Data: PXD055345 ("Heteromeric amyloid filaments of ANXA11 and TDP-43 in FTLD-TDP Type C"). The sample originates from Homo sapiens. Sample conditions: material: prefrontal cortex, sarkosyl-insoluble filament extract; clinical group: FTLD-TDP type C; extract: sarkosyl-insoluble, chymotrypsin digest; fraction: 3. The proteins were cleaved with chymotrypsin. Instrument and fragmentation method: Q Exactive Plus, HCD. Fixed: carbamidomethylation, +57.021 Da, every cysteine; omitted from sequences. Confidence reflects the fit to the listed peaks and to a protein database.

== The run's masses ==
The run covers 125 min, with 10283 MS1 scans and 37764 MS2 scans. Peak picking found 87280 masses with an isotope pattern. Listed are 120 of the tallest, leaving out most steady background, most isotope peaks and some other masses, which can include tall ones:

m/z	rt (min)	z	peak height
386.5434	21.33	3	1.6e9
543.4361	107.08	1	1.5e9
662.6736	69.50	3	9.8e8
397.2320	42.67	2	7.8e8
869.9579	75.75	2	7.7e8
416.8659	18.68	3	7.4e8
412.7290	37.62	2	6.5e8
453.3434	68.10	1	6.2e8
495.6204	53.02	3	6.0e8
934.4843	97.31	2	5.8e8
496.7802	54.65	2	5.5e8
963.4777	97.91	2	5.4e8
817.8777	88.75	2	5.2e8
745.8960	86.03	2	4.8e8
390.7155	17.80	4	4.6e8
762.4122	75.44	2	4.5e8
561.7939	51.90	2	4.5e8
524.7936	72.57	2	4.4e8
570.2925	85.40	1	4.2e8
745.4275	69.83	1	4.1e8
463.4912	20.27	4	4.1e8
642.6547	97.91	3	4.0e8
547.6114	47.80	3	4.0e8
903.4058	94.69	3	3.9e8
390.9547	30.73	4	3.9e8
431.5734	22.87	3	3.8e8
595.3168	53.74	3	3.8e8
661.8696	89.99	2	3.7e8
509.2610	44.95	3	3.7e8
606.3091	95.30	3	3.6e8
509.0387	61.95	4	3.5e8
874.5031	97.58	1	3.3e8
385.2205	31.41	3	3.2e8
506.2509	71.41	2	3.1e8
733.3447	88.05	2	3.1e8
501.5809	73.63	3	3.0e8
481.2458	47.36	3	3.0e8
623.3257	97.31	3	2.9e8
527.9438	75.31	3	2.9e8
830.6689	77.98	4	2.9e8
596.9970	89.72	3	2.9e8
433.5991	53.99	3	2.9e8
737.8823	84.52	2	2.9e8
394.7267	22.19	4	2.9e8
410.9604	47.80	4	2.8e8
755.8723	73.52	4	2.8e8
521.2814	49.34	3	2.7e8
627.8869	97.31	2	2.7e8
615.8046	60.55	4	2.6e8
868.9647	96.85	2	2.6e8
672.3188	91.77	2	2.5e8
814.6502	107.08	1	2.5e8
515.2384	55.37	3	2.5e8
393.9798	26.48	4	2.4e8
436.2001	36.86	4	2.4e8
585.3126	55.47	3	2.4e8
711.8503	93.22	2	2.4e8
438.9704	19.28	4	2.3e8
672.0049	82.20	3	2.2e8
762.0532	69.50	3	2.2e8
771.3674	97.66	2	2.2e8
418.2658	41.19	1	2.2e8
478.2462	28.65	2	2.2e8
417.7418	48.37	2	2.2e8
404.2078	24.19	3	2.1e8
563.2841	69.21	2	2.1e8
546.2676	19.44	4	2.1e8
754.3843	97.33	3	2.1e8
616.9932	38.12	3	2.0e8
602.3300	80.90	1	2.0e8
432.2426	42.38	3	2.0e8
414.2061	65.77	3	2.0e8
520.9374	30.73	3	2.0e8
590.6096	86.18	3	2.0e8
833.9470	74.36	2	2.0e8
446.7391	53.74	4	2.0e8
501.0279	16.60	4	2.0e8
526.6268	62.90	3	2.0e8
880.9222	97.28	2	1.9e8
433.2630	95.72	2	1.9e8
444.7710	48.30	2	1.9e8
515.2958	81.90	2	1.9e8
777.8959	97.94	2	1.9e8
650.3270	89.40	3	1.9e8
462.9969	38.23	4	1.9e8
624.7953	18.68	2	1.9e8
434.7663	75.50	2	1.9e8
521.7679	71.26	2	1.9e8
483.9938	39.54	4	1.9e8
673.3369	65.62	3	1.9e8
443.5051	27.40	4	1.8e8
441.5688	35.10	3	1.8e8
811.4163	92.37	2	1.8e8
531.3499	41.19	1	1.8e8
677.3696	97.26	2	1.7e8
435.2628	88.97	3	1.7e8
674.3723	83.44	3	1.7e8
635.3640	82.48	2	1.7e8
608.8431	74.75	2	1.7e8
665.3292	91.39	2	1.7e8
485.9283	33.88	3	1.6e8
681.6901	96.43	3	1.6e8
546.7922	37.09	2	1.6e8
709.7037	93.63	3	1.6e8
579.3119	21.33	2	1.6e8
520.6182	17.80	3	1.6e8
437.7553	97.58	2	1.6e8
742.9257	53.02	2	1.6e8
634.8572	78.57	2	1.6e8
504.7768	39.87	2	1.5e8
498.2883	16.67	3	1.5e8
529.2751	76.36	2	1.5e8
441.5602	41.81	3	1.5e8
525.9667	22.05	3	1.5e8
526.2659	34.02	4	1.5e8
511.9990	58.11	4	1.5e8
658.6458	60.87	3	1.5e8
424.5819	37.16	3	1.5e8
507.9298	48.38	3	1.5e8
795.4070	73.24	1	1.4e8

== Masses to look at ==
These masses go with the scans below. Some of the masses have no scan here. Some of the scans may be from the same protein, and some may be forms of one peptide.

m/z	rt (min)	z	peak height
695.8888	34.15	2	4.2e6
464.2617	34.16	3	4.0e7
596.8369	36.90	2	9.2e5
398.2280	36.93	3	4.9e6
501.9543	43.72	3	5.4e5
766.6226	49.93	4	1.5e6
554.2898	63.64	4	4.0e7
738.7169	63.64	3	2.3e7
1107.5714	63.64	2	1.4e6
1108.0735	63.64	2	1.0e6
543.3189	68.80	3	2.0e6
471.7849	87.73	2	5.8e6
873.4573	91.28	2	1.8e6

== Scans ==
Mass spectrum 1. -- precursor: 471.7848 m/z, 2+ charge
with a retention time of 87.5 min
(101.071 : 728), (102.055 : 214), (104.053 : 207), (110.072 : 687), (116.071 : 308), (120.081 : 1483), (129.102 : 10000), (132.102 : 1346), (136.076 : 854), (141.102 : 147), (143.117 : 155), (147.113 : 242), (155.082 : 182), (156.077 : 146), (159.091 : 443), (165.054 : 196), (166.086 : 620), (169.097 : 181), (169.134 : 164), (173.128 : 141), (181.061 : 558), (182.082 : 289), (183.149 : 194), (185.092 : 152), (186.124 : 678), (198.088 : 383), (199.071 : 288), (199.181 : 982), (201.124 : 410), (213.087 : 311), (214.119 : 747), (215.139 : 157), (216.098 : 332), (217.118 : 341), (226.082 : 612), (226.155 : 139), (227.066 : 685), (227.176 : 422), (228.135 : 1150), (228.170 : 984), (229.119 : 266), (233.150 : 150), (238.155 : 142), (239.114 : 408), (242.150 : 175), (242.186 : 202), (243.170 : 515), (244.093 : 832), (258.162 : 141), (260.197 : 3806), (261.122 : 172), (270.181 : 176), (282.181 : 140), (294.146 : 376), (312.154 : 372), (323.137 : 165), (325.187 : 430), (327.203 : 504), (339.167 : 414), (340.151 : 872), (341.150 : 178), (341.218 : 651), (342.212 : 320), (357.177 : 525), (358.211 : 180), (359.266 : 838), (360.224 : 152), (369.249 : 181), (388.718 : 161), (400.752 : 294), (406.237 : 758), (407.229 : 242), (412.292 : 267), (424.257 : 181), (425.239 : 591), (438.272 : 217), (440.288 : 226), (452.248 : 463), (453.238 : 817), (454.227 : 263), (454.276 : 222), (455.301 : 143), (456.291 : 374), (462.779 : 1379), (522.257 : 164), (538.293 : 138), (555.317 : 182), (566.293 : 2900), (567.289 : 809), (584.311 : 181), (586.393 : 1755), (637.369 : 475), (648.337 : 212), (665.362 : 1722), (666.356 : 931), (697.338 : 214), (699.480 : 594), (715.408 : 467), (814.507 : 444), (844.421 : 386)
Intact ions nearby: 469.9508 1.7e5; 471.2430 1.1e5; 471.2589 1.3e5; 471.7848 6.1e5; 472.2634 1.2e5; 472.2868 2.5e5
Likeliest peptide: QDLLNVKL (confident, 99%)
Fragment annotation:
* 101.071 = a(1)
* 132.102 = y(1)
* 216.098 = a(2)
* 226.082 = b(2)-H2O
* 227.066 = b(2)-NH3
* 242.186 = y(2)-H2O
* 243.170 = y(2)-NH3
* 244.093 = b(2)
* 260.197 = y(2)
* 327.203 = int(LNV)
* 339.167 = b(3)-H2O
* 340.151 = b(3)-NH3
* 341.218 = int(LLN)
* 342.212 = int(NVK)
* 357.177 = b(3)
* 359.266 = y(3)
* 406.237 = b(7)(2+)
* 440.288 = int(LLNV)
* 452.248 = b(4)-H2O
* 453.238 = b(4)-NH3
* 455.301 = y(4)-H2O
* 462.779 = parent-H2O(2+)
* 566.293 = b(5)-H2O
* 584.311 = b(5)
* 586.393 = y(5)
* 665.362 = b(6)-H2O
* 699.480 = y(6)
* 814.507 = y(7)

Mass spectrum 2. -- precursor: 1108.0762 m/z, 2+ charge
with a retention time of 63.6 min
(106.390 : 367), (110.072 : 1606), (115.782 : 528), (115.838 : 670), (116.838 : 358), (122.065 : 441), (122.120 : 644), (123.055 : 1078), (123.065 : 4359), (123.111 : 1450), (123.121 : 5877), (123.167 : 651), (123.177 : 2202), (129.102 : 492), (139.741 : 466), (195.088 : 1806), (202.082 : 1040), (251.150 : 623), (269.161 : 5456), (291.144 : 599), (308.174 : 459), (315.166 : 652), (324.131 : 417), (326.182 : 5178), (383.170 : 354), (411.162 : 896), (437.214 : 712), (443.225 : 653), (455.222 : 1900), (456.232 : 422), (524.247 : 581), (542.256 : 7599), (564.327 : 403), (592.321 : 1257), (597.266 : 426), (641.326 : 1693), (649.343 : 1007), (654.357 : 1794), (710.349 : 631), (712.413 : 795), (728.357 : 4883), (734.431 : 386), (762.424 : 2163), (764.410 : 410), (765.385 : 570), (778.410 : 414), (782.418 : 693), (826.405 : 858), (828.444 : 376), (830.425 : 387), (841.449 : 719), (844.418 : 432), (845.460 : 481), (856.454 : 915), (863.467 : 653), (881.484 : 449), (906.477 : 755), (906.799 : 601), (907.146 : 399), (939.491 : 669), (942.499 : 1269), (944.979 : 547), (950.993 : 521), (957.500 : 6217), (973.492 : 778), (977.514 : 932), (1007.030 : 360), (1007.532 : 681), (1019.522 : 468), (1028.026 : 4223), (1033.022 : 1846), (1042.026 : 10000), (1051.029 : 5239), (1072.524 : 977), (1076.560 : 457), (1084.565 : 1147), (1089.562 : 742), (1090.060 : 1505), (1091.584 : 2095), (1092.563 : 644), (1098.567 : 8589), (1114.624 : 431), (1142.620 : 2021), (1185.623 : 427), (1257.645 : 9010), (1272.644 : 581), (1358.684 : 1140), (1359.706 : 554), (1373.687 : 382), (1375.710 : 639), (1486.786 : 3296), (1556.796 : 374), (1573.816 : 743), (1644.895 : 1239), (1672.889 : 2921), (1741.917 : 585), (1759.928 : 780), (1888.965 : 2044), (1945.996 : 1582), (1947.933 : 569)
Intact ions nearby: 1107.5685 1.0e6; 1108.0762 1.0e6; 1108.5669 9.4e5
Likeliest peptide: SNLQIRETSLDTKSVSEGHL isolated at M+1 (confident, 99%)
Fragment annotation:
* 110.072 = H immonium
* 195.088 = int(GH)
* 202.082 = b(2)
* 251.150 = y(2)-H2O
* 269.161 = y(2)
* 308.174 = y(3)-H2O
* 315.166 = b(3)
* 324.131 = int(EGH)
* 326.182 = y(3)
* 411.162 = int(SEGH)
* 437.214 = y(4)-H2O
* 443.225 = b(4)
* 455.222 = y(4)
* 524.247 = y(5)-H2O
* 542.256 = y(5)
* 641.326 = y(6)
* 710.349 = y(7)-H2O
* 712.413 = b(6)
* 728.357 = y(7)
* 778.410 = b(14)-H2O(2+)
* 828.444 = b(15)-NH3(2+)
* 841.449 = b(7)
* 856.454 = y(8)
* 939.491 = y(9)-H2O
* 942.499 = b(8)
* 944.979 = b(17)(2+)
* 957.500 = y(9)
* 973.492 = b(18)(2+)
* 1007.030 = y(18)(2+)
* 1007.532 = y(18)(2+) isotope
* 1033.022 = b(19)-H2O(2+)
* 1042.026 = b(19)(2+)
* 1072.524 = y(10)
* 1098.567 = parent-H2O(2+)
* 1114.624 = a(10)
* 1142.620 = b(10)
* 1185.623 = y(11)
* 1257.645 = b(11)
* 1272.644 = y(12)
* 1358.684 = b(12)
* 1373.687 = y(13)
* 1486.786 = b(13)
* 1556.796 = b(14)-NH3
* 1573.816 = b(14)
* 1644.895 = a(15)
* 1672.889 = b(15)
* 1741.917 = b(16)-H2O
* 1759.928 = b(16)
* 1888.965 = b(17)
* 1945.996 = b(18)

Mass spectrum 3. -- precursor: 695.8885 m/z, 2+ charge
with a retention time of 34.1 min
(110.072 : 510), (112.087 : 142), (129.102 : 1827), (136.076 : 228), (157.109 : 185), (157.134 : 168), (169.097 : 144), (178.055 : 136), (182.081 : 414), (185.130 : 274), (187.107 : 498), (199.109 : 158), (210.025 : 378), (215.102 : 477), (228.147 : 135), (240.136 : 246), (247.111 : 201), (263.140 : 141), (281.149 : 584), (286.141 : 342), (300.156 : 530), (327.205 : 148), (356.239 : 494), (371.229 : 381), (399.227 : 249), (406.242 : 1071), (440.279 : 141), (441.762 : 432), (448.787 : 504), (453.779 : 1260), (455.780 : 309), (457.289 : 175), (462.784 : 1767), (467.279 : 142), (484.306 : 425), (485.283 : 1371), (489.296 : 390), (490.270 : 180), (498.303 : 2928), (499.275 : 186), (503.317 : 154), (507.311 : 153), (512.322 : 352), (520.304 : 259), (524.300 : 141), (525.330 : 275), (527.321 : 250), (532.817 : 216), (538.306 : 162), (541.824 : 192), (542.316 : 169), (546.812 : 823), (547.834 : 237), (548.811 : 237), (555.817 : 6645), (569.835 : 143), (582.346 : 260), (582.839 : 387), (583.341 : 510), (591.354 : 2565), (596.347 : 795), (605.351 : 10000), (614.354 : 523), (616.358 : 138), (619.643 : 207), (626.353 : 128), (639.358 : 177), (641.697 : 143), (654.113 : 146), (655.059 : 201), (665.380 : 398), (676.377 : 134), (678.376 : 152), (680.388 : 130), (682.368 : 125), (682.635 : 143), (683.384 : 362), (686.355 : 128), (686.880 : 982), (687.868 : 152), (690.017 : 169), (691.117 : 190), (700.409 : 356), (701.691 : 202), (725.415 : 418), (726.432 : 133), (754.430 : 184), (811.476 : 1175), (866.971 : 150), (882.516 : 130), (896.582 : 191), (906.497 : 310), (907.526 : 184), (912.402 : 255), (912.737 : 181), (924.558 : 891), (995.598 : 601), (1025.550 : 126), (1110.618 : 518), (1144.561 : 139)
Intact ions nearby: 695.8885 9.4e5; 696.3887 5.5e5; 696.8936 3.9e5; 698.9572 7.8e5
Likeliest peptide: RAKEPTKLADVY (confident, 99%)
Fragment annotation:
* 112.087 = R-NH3 immonium
* 136.076 = Y immonium
* 157.134 = int(LA-CO)
* 182.081 = y(1)
* 185.130 = int(LA)
* 187.107 = int(DV-CO)
* 199.109 = int(PT)
* 215.102 = int(DV)
* 228.147 = b(2)
* 263.140 = y(2)-H2O
* 281.149 = y(2)
* 286.141 = int(ADV)
* 300.156 = int(LAD)
* 327.205 = int(PTK)
* 356.239 = b(3)
* 406.242 = b(7)(2+)
* 453.779 = b(8)-H2O(2+)
* 457.289 = a(4)
* 462.784 = b(8)(2+)
* 485.283 = b(4)
* 489.296 = b(9)-H2O(2+)
* 498.303 = b(9)(2+)
* 546.812 = b(10)-H2O(2+)
* 555.817 = b(10)(2+)
* 596.347 = b(11)-H2O(2+)
* 605.351 = b(11)(2+)
* 626.353 = int(PTKLAD)
* 665.380 = b(6)-H2O
* 683.384 = b(6)
* 686.880 = parent-H2O(2+)
* 811.476 = b(7)
* 906.497 = y(8)
* 907.526 = b(8)-NH3
* 924.558 = b(8)
* 995.598 = b(9)
* 1110.618 = b(10)

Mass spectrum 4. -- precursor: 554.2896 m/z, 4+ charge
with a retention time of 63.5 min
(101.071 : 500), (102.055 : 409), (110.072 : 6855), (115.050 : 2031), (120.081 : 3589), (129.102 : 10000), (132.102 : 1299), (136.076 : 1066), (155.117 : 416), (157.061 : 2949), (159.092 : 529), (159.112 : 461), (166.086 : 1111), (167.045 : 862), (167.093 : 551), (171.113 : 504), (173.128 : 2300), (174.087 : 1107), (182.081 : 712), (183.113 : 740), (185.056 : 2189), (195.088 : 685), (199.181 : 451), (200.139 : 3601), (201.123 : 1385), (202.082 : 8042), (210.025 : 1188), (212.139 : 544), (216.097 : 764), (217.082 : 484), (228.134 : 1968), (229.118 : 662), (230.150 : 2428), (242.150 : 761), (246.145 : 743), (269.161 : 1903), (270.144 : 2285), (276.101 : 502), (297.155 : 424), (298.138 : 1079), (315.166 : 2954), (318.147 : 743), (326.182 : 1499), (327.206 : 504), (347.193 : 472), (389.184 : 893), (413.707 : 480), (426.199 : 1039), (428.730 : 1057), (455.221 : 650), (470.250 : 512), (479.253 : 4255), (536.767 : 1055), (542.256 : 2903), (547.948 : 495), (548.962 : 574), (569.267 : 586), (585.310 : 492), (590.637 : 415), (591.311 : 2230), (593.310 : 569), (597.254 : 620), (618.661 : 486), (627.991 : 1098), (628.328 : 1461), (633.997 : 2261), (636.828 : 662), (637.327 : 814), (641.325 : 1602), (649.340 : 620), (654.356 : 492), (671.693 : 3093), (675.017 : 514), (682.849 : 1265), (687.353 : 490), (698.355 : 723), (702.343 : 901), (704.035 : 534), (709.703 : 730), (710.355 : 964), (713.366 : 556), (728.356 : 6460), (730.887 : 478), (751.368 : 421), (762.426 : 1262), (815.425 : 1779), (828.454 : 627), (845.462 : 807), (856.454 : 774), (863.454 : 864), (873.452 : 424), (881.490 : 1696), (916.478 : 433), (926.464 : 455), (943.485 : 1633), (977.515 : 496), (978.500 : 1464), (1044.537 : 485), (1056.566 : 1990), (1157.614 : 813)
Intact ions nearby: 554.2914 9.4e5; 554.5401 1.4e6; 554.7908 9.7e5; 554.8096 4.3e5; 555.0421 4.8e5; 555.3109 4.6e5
Likeliest peptide: SNLQIRETSLDTKSVSEGHL (confident, 99%)
Fragment annotation:
* 101.071 = Q immonium
* 102.055 = E immonium
* 110.072 = H immonium
* 132.102 = y(1)
* 167.093 = int(GH-CO)
* 173.128 = int(SL-CO)
* 174.087 = a(2)
* 183.113 = int(SL-H2O)
* 185.056 = b(2)-NH3
* 195.088 = int(GH)
* 200.139 = int(NL-CO)
* 201.123 = int(SL)
* 202.082 = b(2)
* 212.139 = int(TK-H2O)
* 217.082 = int(DT)
* 228.134 = int(NL)
* 229.118 = int(LD)
* 230.150 = int(TK)
* 242.150 = int(LQ)
* 269.161 = y(2)
* 297.155 = b(3)-H2O
* 298.138 = b(3)-NH3
* 315.166 = b(3)
* 326.182 = y(3)
* 426.199 = b(4)-NH3
* 428.730 = y(8)(2+)
* 455.221 = y(4)
* 470.250 = y(9)-H2O(2+)
* 479.253 = y(9)(2+)
* 536.767 = y(10)(2+)
* 542.256 = y(5)
* 591.311 = y(16)(3+)
* 593.310 = y(11)(2+)
* 633.997 = y(17)(3+)
* 636.828 = y(12)(2+)
* 637.327 = y(12)(2+) isotope
* 641.325 = y(6)
* 671.693 = y(18)(3+)
* 687.353 = y(13)(2+)
* 709.703 = y(19)(3+)
* 728.356 = y(7)
* 856.454 = y(8)

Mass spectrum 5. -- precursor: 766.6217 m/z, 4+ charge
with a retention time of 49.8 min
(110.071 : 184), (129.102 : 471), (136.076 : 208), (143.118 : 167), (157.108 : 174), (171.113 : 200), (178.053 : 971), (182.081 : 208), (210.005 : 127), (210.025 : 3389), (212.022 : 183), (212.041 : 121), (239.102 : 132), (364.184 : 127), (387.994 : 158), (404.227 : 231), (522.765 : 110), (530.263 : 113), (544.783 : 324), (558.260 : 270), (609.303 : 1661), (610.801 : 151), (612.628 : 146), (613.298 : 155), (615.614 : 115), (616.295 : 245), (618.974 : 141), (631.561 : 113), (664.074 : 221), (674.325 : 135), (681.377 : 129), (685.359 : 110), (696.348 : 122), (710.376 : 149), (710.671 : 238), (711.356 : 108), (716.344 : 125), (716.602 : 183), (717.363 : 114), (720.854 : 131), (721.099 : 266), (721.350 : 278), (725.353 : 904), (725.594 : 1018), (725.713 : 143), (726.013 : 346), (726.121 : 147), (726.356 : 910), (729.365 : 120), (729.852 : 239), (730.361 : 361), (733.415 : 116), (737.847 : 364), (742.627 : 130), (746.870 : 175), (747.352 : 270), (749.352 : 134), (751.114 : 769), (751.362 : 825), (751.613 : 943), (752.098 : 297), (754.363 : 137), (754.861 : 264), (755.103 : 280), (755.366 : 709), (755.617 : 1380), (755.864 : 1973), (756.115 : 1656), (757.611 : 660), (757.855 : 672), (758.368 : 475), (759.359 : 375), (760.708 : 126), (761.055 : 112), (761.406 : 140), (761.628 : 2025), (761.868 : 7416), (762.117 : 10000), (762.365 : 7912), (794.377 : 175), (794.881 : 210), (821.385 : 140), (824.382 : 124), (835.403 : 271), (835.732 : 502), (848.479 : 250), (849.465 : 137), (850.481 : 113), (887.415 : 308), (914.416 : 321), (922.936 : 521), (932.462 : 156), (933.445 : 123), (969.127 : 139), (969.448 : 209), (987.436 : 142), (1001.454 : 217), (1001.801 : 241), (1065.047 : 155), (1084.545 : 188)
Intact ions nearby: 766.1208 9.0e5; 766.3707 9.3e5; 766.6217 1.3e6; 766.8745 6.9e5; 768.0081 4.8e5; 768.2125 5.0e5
Likeliest peptide: RGTNESLERQMREQEERHVREAASY isolated at M+2 (probable, 90%)
Fragment annotation:
* 110.071 = H immonium
* 136.076 = Y immonium
* 182.081 = y(1)
* 530.263 = a(5)
* 544.783 = y(9)(2+)
* 558.260 = b(5)
* 609.303 = y(10)(2+)
* 710.671 = b(17)(3+)
* 720.854 = b(12)-H2O(2+)
* 721.350 = b(12)-NH3(2+)
* 729.852 = b(12)(2+)
* 737.847 = y(12)(2+)
* 758.368 = b(7)
* 761.628 = parent-H2O(4+)
* 761.868 = parent-NH3(4+)
* 762.117 = parent-NH3(4+) isotope
* 762.365 = parent-NH3(4+) 2nd isotope
* 794.377 = b(13)(2+)
* 794.881 = b(13)(2+) isotope
* 835.403 = y(20)(3+)
* 835.732 = y(20)(3+) isotope
* 887.415 = b(8)
* 914.416 = b(15)-NH3(2+)
* 922.936 = b(15)(2+)
* 932.462 = y(8)
* 969.127 = y(24)(3+)
* 1001.454 = y(16)-NH3(2+)

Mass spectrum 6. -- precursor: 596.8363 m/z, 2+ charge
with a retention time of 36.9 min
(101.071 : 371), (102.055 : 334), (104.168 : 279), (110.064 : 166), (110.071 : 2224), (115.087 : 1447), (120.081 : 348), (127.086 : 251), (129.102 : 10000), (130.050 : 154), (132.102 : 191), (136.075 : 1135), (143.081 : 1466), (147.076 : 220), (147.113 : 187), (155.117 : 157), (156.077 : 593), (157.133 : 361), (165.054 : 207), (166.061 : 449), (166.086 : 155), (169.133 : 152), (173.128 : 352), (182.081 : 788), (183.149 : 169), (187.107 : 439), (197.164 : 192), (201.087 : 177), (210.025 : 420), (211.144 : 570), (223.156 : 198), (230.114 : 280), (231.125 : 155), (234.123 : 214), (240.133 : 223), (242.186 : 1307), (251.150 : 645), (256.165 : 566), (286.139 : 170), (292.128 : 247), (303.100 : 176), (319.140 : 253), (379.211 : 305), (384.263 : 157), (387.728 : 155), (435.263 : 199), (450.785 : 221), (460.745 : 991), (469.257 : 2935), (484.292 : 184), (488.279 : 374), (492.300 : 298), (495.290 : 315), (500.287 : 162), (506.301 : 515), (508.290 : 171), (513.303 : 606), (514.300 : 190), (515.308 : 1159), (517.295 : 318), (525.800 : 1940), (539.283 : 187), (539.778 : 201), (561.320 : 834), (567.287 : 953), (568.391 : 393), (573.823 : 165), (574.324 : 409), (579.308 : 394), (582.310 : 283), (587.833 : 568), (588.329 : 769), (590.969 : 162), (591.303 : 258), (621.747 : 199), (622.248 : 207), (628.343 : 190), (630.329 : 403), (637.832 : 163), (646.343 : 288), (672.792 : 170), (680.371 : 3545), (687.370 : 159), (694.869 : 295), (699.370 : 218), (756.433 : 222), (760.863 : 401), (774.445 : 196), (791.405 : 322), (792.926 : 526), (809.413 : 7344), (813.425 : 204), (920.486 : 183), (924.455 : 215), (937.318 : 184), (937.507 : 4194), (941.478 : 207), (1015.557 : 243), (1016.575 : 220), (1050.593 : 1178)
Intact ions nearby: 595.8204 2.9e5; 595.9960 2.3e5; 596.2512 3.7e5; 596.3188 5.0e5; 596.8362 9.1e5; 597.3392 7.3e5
Likeliest peptide: AALKEIRTQY (confident, 99%)
Fragment annotation:
* 101.071 = Q immonium
* 102.055 = E immonium
* 115.087 = a(2)
* 136.075 = Y immonium
* 143.081 = b(2)
* 182.081 = y(1)
* 230.114 = int(TQ)
* 242.186 = int(LK)
* 256.165 = b(3)
* 292.128 = y(2)-H2O
* 384.263 = b(4)
* 460.745 = y(7)-NH3(2+)
* 469.257 = y(7)(2+)
* 495.290 = b(5)-H2O
* 506.301 = b(9)(2+)
* 513.303 = b(5)
* 525.800 = y(8)(2+)
* 561.320 = y(9)(2+)
* 567.287 = y(4)
* 587.833 = parent-H2O(2+)
* 588.329 = parent-NH3(2+)
* 680.371 = y(5)
* 791.405 = y(6)-H2O
* 809.413 = y(6)
* 920.486 = y(7)-NH3
* 937.507 = y(7)
* 1050.593 = y(8)

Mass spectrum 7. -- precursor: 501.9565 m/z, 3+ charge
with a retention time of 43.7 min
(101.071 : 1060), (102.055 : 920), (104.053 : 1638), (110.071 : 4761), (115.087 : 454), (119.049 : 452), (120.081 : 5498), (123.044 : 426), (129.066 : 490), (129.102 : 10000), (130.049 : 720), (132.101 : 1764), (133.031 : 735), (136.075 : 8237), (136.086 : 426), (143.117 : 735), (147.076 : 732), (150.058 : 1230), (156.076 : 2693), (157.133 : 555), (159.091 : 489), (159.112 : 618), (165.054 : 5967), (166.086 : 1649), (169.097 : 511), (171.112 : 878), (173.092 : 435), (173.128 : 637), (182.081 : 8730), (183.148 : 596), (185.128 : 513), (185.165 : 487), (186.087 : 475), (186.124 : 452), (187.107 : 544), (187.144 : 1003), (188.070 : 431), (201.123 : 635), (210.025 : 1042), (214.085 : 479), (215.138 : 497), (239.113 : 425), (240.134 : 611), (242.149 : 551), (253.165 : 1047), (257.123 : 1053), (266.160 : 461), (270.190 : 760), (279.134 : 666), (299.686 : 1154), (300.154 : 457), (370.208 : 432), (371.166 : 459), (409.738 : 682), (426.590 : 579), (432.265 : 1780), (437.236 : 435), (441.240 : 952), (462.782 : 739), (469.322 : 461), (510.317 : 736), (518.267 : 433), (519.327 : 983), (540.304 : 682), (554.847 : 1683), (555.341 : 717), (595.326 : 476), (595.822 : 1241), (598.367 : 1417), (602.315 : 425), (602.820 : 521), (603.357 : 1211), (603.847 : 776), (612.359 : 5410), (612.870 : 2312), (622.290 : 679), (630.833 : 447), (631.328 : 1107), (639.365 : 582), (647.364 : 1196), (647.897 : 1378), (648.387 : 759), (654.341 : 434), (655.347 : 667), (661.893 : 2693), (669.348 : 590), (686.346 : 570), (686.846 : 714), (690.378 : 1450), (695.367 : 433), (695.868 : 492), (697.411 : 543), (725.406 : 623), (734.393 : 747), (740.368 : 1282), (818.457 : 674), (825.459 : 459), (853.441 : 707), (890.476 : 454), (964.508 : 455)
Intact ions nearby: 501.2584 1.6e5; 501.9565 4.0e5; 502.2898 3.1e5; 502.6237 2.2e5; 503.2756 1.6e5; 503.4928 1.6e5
Relative to scan 3, this peptide measures about 113.09 Da heavier. Shared peaks include that scan's y(1). Shifted by that mass, divided by the ion's charge: scan 3's b(3) to 469.322 (b(4) here), b(4) to 598.367 (b(5) here), b(7)(2+) to 462.782 (b(8)(2+) here), b(8)(2+) to 519.327 (b(9)(2+) here), b(9)(2+) to 554.847 (b(10)(2+) here).
Likeliest peptide: LRAKEPTKLADVY (confident, 99%)
Fragment annotation:
* 102.055 = E immonium
* 136.075 = Y immonium
* 182.081 = y(1)
* 253.165 = b(2)-NH3
* 270.190 = b(2)
* 299.686 = b(5)(2+)
* 300.154 = int(LAD)
* 462.782 = b(8)(2+)
* 469.322 = b(4)
* 510.317 = b(9)-H2O(2+)
* 518.267 = y(9)(2+)
* 519.327 = b(9)(2+)
* 554.847 = b(10)(2+)
* 598.367 = b(5)
* 603.357 = b(11)-H2O(2+)
* 603.847 = b(11)-NH3(2+)
* 612.359 = b(11)(2+)
* 661.893 = b(12)(2+)
* 690.378 = y(6)-H2O

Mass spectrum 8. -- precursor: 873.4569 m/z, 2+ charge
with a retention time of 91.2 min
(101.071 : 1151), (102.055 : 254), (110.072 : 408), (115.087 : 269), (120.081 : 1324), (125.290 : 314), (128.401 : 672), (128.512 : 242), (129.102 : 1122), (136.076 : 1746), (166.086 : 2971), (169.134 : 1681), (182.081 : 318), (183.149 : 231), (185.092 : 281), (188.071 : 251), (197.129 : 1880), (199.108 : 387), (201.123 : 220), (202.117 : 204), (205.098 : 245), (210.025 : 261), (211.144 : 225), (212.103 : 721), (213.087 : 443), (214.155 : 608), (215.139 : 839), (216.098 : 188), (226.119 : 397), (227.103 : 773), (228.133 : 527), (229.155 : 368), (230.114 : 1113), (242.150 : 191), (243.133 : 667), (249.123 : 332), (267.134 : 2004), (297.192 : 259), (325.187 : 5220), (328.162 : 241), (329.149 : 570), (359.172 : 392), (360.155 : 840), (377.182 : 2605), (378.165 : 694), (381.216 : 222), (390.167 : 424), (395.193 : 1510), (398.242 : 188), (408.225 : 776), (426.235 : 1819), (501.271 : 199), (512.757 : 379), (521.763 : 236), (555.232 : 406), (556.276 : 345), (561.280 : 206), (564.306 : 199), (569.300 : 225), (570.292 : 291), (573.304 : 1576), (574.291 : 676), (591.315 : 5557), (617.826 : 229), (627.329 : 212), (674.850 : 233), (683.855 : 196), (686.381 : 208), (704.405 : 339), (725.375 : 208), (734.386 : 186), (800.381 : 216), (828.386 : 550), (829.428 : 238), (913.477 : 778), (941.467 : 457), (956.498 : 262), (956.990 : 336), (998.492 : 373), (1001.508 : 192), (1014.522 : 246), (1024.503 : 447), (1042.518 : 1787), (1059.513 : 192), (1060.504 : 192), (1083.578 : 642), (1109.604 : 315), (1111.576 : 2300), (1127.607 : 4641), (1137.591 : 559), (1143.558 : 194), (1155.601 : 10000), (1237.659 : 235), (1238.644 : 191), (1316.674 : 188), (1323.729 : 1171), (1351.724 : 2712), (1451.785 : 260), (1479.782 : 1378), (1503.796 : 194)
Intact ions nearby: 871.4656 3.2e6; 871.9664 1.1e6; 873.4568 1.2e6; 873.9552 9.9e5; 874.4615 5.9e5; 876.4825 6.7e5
Likeliest peptide: LEGEENRITIPVQTF (confident, 99%)
Fragment annotation:
* 101.071 = Q immonium
* 102.055 = E immonium
* 120.081 = F immonium
* 166.086 = y(1)
* 169.134 = int(PV-CO)
* 183.149 = int(IP-CO)
* 197.129 = int(PV)
* 202.117 = int(QT-CO)
* 211.144 = int(IP)
* 212.103 = int(QT-H2O)
* 215.139 = a(2)
* 228.133 = int(VQ)
* 230.114 = int(QT)
* 243.133 = b(2)
* 249.123 = y(2)-H2O
* 267.134 = y(2)
* 325.187 = int(PVQ)
* 377.182 = y(3)-H2O
* 378.165 = y(3)-NH3
* 395.193 = y(3)
* 426.235 = int(PVQT)
* 512.757 = b(9)-H2O(2+)
* 521.763 = b(9)(2+)
* 569.300 = b(10)-H2O(2+)
* 573.304 = y(5)-H2O
* 574.291 = y(5)-NH3
* 591.315 = y(5)
* 617.826 = b(11)-H2O(2+)
* 686.381 = y(6)-H2O
* 704.405 = y(6)
* 828.386 = b(7)
* 913.477 = a(8)
* 941.467 = b(8)
* 1014.522 = a(9)
* 1024.503 = b(9)-H2O
* 1042.518 = b(9)
* 1127.607 = a(10)
* 1137.591 = b(10)-H2O
* 1155.601 = b(10)
* 1323.729 = a(12)
* 1351.724 = b(12)
* 1451.785 = a(13)
* 1479.782 = b(13)

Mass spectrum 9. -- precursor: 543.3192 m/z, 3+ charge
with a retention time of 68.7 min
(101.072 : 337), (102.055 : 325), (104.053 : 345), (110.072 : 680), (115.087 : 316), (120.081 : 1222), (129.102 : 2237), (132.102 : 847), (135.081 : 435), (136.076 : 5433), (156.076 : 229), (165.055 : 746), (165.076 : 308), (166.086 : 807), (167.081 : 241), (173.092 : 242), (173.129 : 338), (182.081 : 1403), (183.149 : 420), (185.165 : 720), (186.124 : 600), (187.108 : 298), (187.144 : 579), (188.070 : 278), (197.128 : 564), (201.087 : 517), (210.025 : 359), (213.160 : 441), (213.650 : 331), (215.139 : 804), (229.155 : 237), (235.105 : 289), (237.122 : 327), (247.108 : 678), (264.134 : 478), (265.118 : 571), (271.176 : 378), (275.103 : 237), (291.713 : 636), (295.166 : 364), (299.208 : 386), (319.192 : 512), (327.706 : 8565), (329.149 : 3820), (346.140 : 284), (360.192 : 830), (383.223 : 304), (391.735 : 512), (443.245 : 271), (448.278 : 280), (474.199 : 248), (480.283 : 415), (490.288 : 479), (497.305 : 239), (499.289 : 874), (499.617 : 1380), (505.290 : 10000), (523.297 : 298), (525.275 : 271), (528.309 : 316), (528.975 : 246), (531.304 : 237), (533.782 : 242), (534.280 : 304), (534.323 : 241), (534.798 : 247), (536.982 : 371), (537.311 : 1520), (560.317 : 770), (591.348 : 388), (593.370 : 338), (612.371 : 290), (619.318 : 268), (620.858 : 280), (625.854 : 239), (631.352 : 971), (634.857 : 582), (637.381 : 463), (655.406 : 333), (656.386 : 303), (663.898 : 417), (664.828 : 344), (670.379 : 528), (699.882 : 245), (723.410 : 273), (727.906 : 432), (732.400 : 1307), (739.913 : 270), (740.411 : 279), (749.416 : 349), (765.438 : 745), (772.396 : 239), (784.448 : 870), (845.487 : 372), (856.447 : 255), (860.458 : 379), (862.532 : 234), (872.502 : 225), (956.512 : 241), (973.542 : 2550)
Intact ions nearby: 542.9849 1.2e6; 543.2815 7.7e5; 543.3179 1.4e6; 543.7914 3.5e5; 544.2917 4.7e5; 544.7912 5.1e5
Likeliest peptide: RLRLDQLTANSARL isolated at M+1 (confident, 99%)
Fragment annotation:
* 101.072 = Q immonium
* 132.102 = y(1)
* 213.650 = b(3)(2+)
* 271.176 = y(2)-NH3
* 319.192 = b(5)-NH3(2+)
* 327.706 = b(5)(2+)
* 383.223 = b(6)-NH3(2+)
* 391.735 = b(6)(2+)
* 448.278 = b(7)(2+)
* 490.288 = b(8)-NH3(2+)
* 534.323 = b(9)(2+)
* 536.982 = parent-H2O(3+)
* 537.311 = parent-NH3(3+)
* 560.317 = y(5)
* 591.348 = b(10)(2+)
* 625.854 = b(11)-H2O(2+)
* 631.352 = y(6)
* 634.857 = b(11)(2+)
* 637.381 = b(5)-NH3
* 670.379 = b(12)(2+)
* 732.400 = y(7)
* 739.913 = b(13)-NH3(2+)
* 740.411 = b(13)-NH3(2+) isotope
* 765.438 = b(6)-NH3
* 845.487 = y(8)
* 956.512 = y(9)-NH3
* 973.542 = y(9)

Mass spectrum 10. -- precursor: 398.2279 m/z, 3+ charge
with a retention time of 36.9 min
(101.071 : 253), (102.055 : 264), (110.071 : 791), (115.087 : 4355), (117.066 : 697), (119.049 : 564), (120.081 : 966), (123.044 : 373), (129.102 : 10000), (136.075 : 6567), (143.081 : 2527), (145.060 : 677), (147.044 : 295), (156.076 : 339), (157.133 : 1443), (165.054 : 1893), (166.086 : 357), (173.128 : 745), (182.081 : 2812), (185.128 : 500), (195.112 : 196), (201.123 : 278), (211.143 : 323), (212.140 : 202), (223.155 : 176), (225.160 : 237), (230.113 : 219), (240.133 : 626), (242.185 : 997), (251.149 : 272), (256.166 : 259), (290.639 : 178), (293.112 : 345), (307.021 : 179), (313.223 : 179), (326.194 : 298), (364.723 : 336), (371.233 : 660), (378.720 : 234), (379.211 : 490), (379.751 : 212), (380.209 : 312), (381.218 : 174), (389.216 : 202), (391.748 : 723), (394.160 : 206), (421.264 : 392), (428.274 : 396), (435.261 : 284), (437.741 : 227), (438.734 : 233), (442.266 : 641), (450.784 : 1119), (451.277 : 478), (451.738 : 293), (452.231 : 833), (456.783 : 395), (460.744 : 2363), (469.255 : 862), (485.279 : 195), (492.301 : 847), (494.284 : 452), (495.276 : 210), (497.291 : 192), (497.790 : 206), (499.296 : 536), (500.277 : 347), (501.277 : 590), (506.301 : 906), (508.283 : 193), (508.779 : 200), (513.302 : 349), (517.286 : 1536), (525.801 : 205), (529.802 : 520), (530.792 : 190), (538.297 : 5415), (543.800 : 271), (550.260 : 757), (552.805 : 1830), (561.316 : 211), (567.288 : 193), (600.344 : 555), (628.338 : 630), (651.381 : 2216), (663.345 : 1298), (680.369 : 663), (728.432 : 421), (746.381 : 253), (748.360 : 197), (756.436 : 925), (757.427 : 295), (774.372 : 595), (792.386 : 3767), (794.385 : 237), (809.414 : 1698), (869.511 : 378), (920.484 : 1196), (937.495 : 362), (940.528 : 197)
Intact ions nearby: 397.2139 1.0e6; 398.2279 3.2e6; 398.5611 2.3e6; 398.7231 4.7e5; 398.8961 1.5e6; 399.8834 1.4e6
The same neutral mass as scan 6, in a different charge state and at about the same time. Shared peaks include scan 6's y(1), y(4), y(5), y(6), y(7), y(7)(2+), y(8)(2+) and y(9)(2+).
Likeliest peptide: AALKEIRTQY (confident, 99%)
Fragment annotation:
* 101.071 = Q immonium
* 102.055 = E immonium
* 115.087 = a(2)
* 136.075 = Y immonium
* 143.081 = b(2)
* 157.133 = int(AL-CO)
* 182.081 = y(1)
* 185.128 = int(AL)
* 230.113 = int(TQ)
* 242.185 = int(LK)
* 256.166 = b(3)
* 293.112 = y(2)-NH3
* 313.223 = int(ALK)
* 391.748 = b(7)(2+)
* 394.160 = y(3)-NH3
* 442.266 = b(8)(2+)
* 460.744 = y(7)-NH3(2+)
* 469.255 = y(7)(2+)
* 497.291 = b(9)-H2O(2+)
* 497.790 = b(9)-NH3(2+)
* 499.296 = int(IRTQ)
* 506.301 = b(9)(2+)
* 513.302 = b(5)
* 517.286 = y(8)-NH3(2+)
* 525.801 = y(8)(2+)
* 550.260 = y(4)-NH3
* 552.805 = y(9)-NH3(2+)
* 561.316 = y(9)(2+)
* 567.288 = y(4)
* 663.345 = y(5)-NH3
* 680.369 = y(5)
* 792.386 = y(6)-NH3
* 809.414 = y(6)
* 920.484 = y(7)-NH3
* 937.495 = y(7)

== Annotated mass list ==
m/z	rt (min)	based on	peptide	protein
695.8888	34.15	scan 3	RAKEPTKLADVY	GFAP
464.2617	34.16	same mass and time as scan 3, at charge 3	RAKEPTKLADVY	GFAP
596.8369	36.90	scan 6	AALKEIRTQY	GFAP
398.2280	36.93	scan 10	AALKEIRTQY	GFAP
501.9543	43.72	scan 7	LRAKEPTKLADVY	GFAP
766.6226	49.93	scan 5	RGTNESLERQMREQEERHVREAASY isolated at M+2	GFAP
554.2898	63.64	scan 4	SNLQIRETSLDTKSVSEGHL	GFAP
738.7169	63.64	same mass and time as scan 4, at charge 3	SNLQIRETSLDTKSVSEGHL	GFAP
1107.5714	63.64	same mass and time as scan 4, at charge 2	SNLQIRETSLDTKSVSEGHL	GFAP
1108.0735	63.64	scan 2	SNLQIRETSLDTKSVSEGHL isolated at M+1	GFAP
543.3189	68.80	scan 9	RLRLDQLTANSARL isolated at M+1	GFAP
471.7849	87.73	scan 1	QDLLNVKL	GFAP
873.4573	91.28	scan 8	LEGEENRITIPVQTF	GFAP

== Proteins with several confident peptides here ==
- Scans 1, 2, 3, 4, 5, 6, 7, 8, 9 and 10: 8 peptides of Glial fibrillary acidic protein (GFAP, P14136). These scans cover residues 104-116, 124-137, 233-242, 300-324, 350-357 and 370-404 of its 432 residues.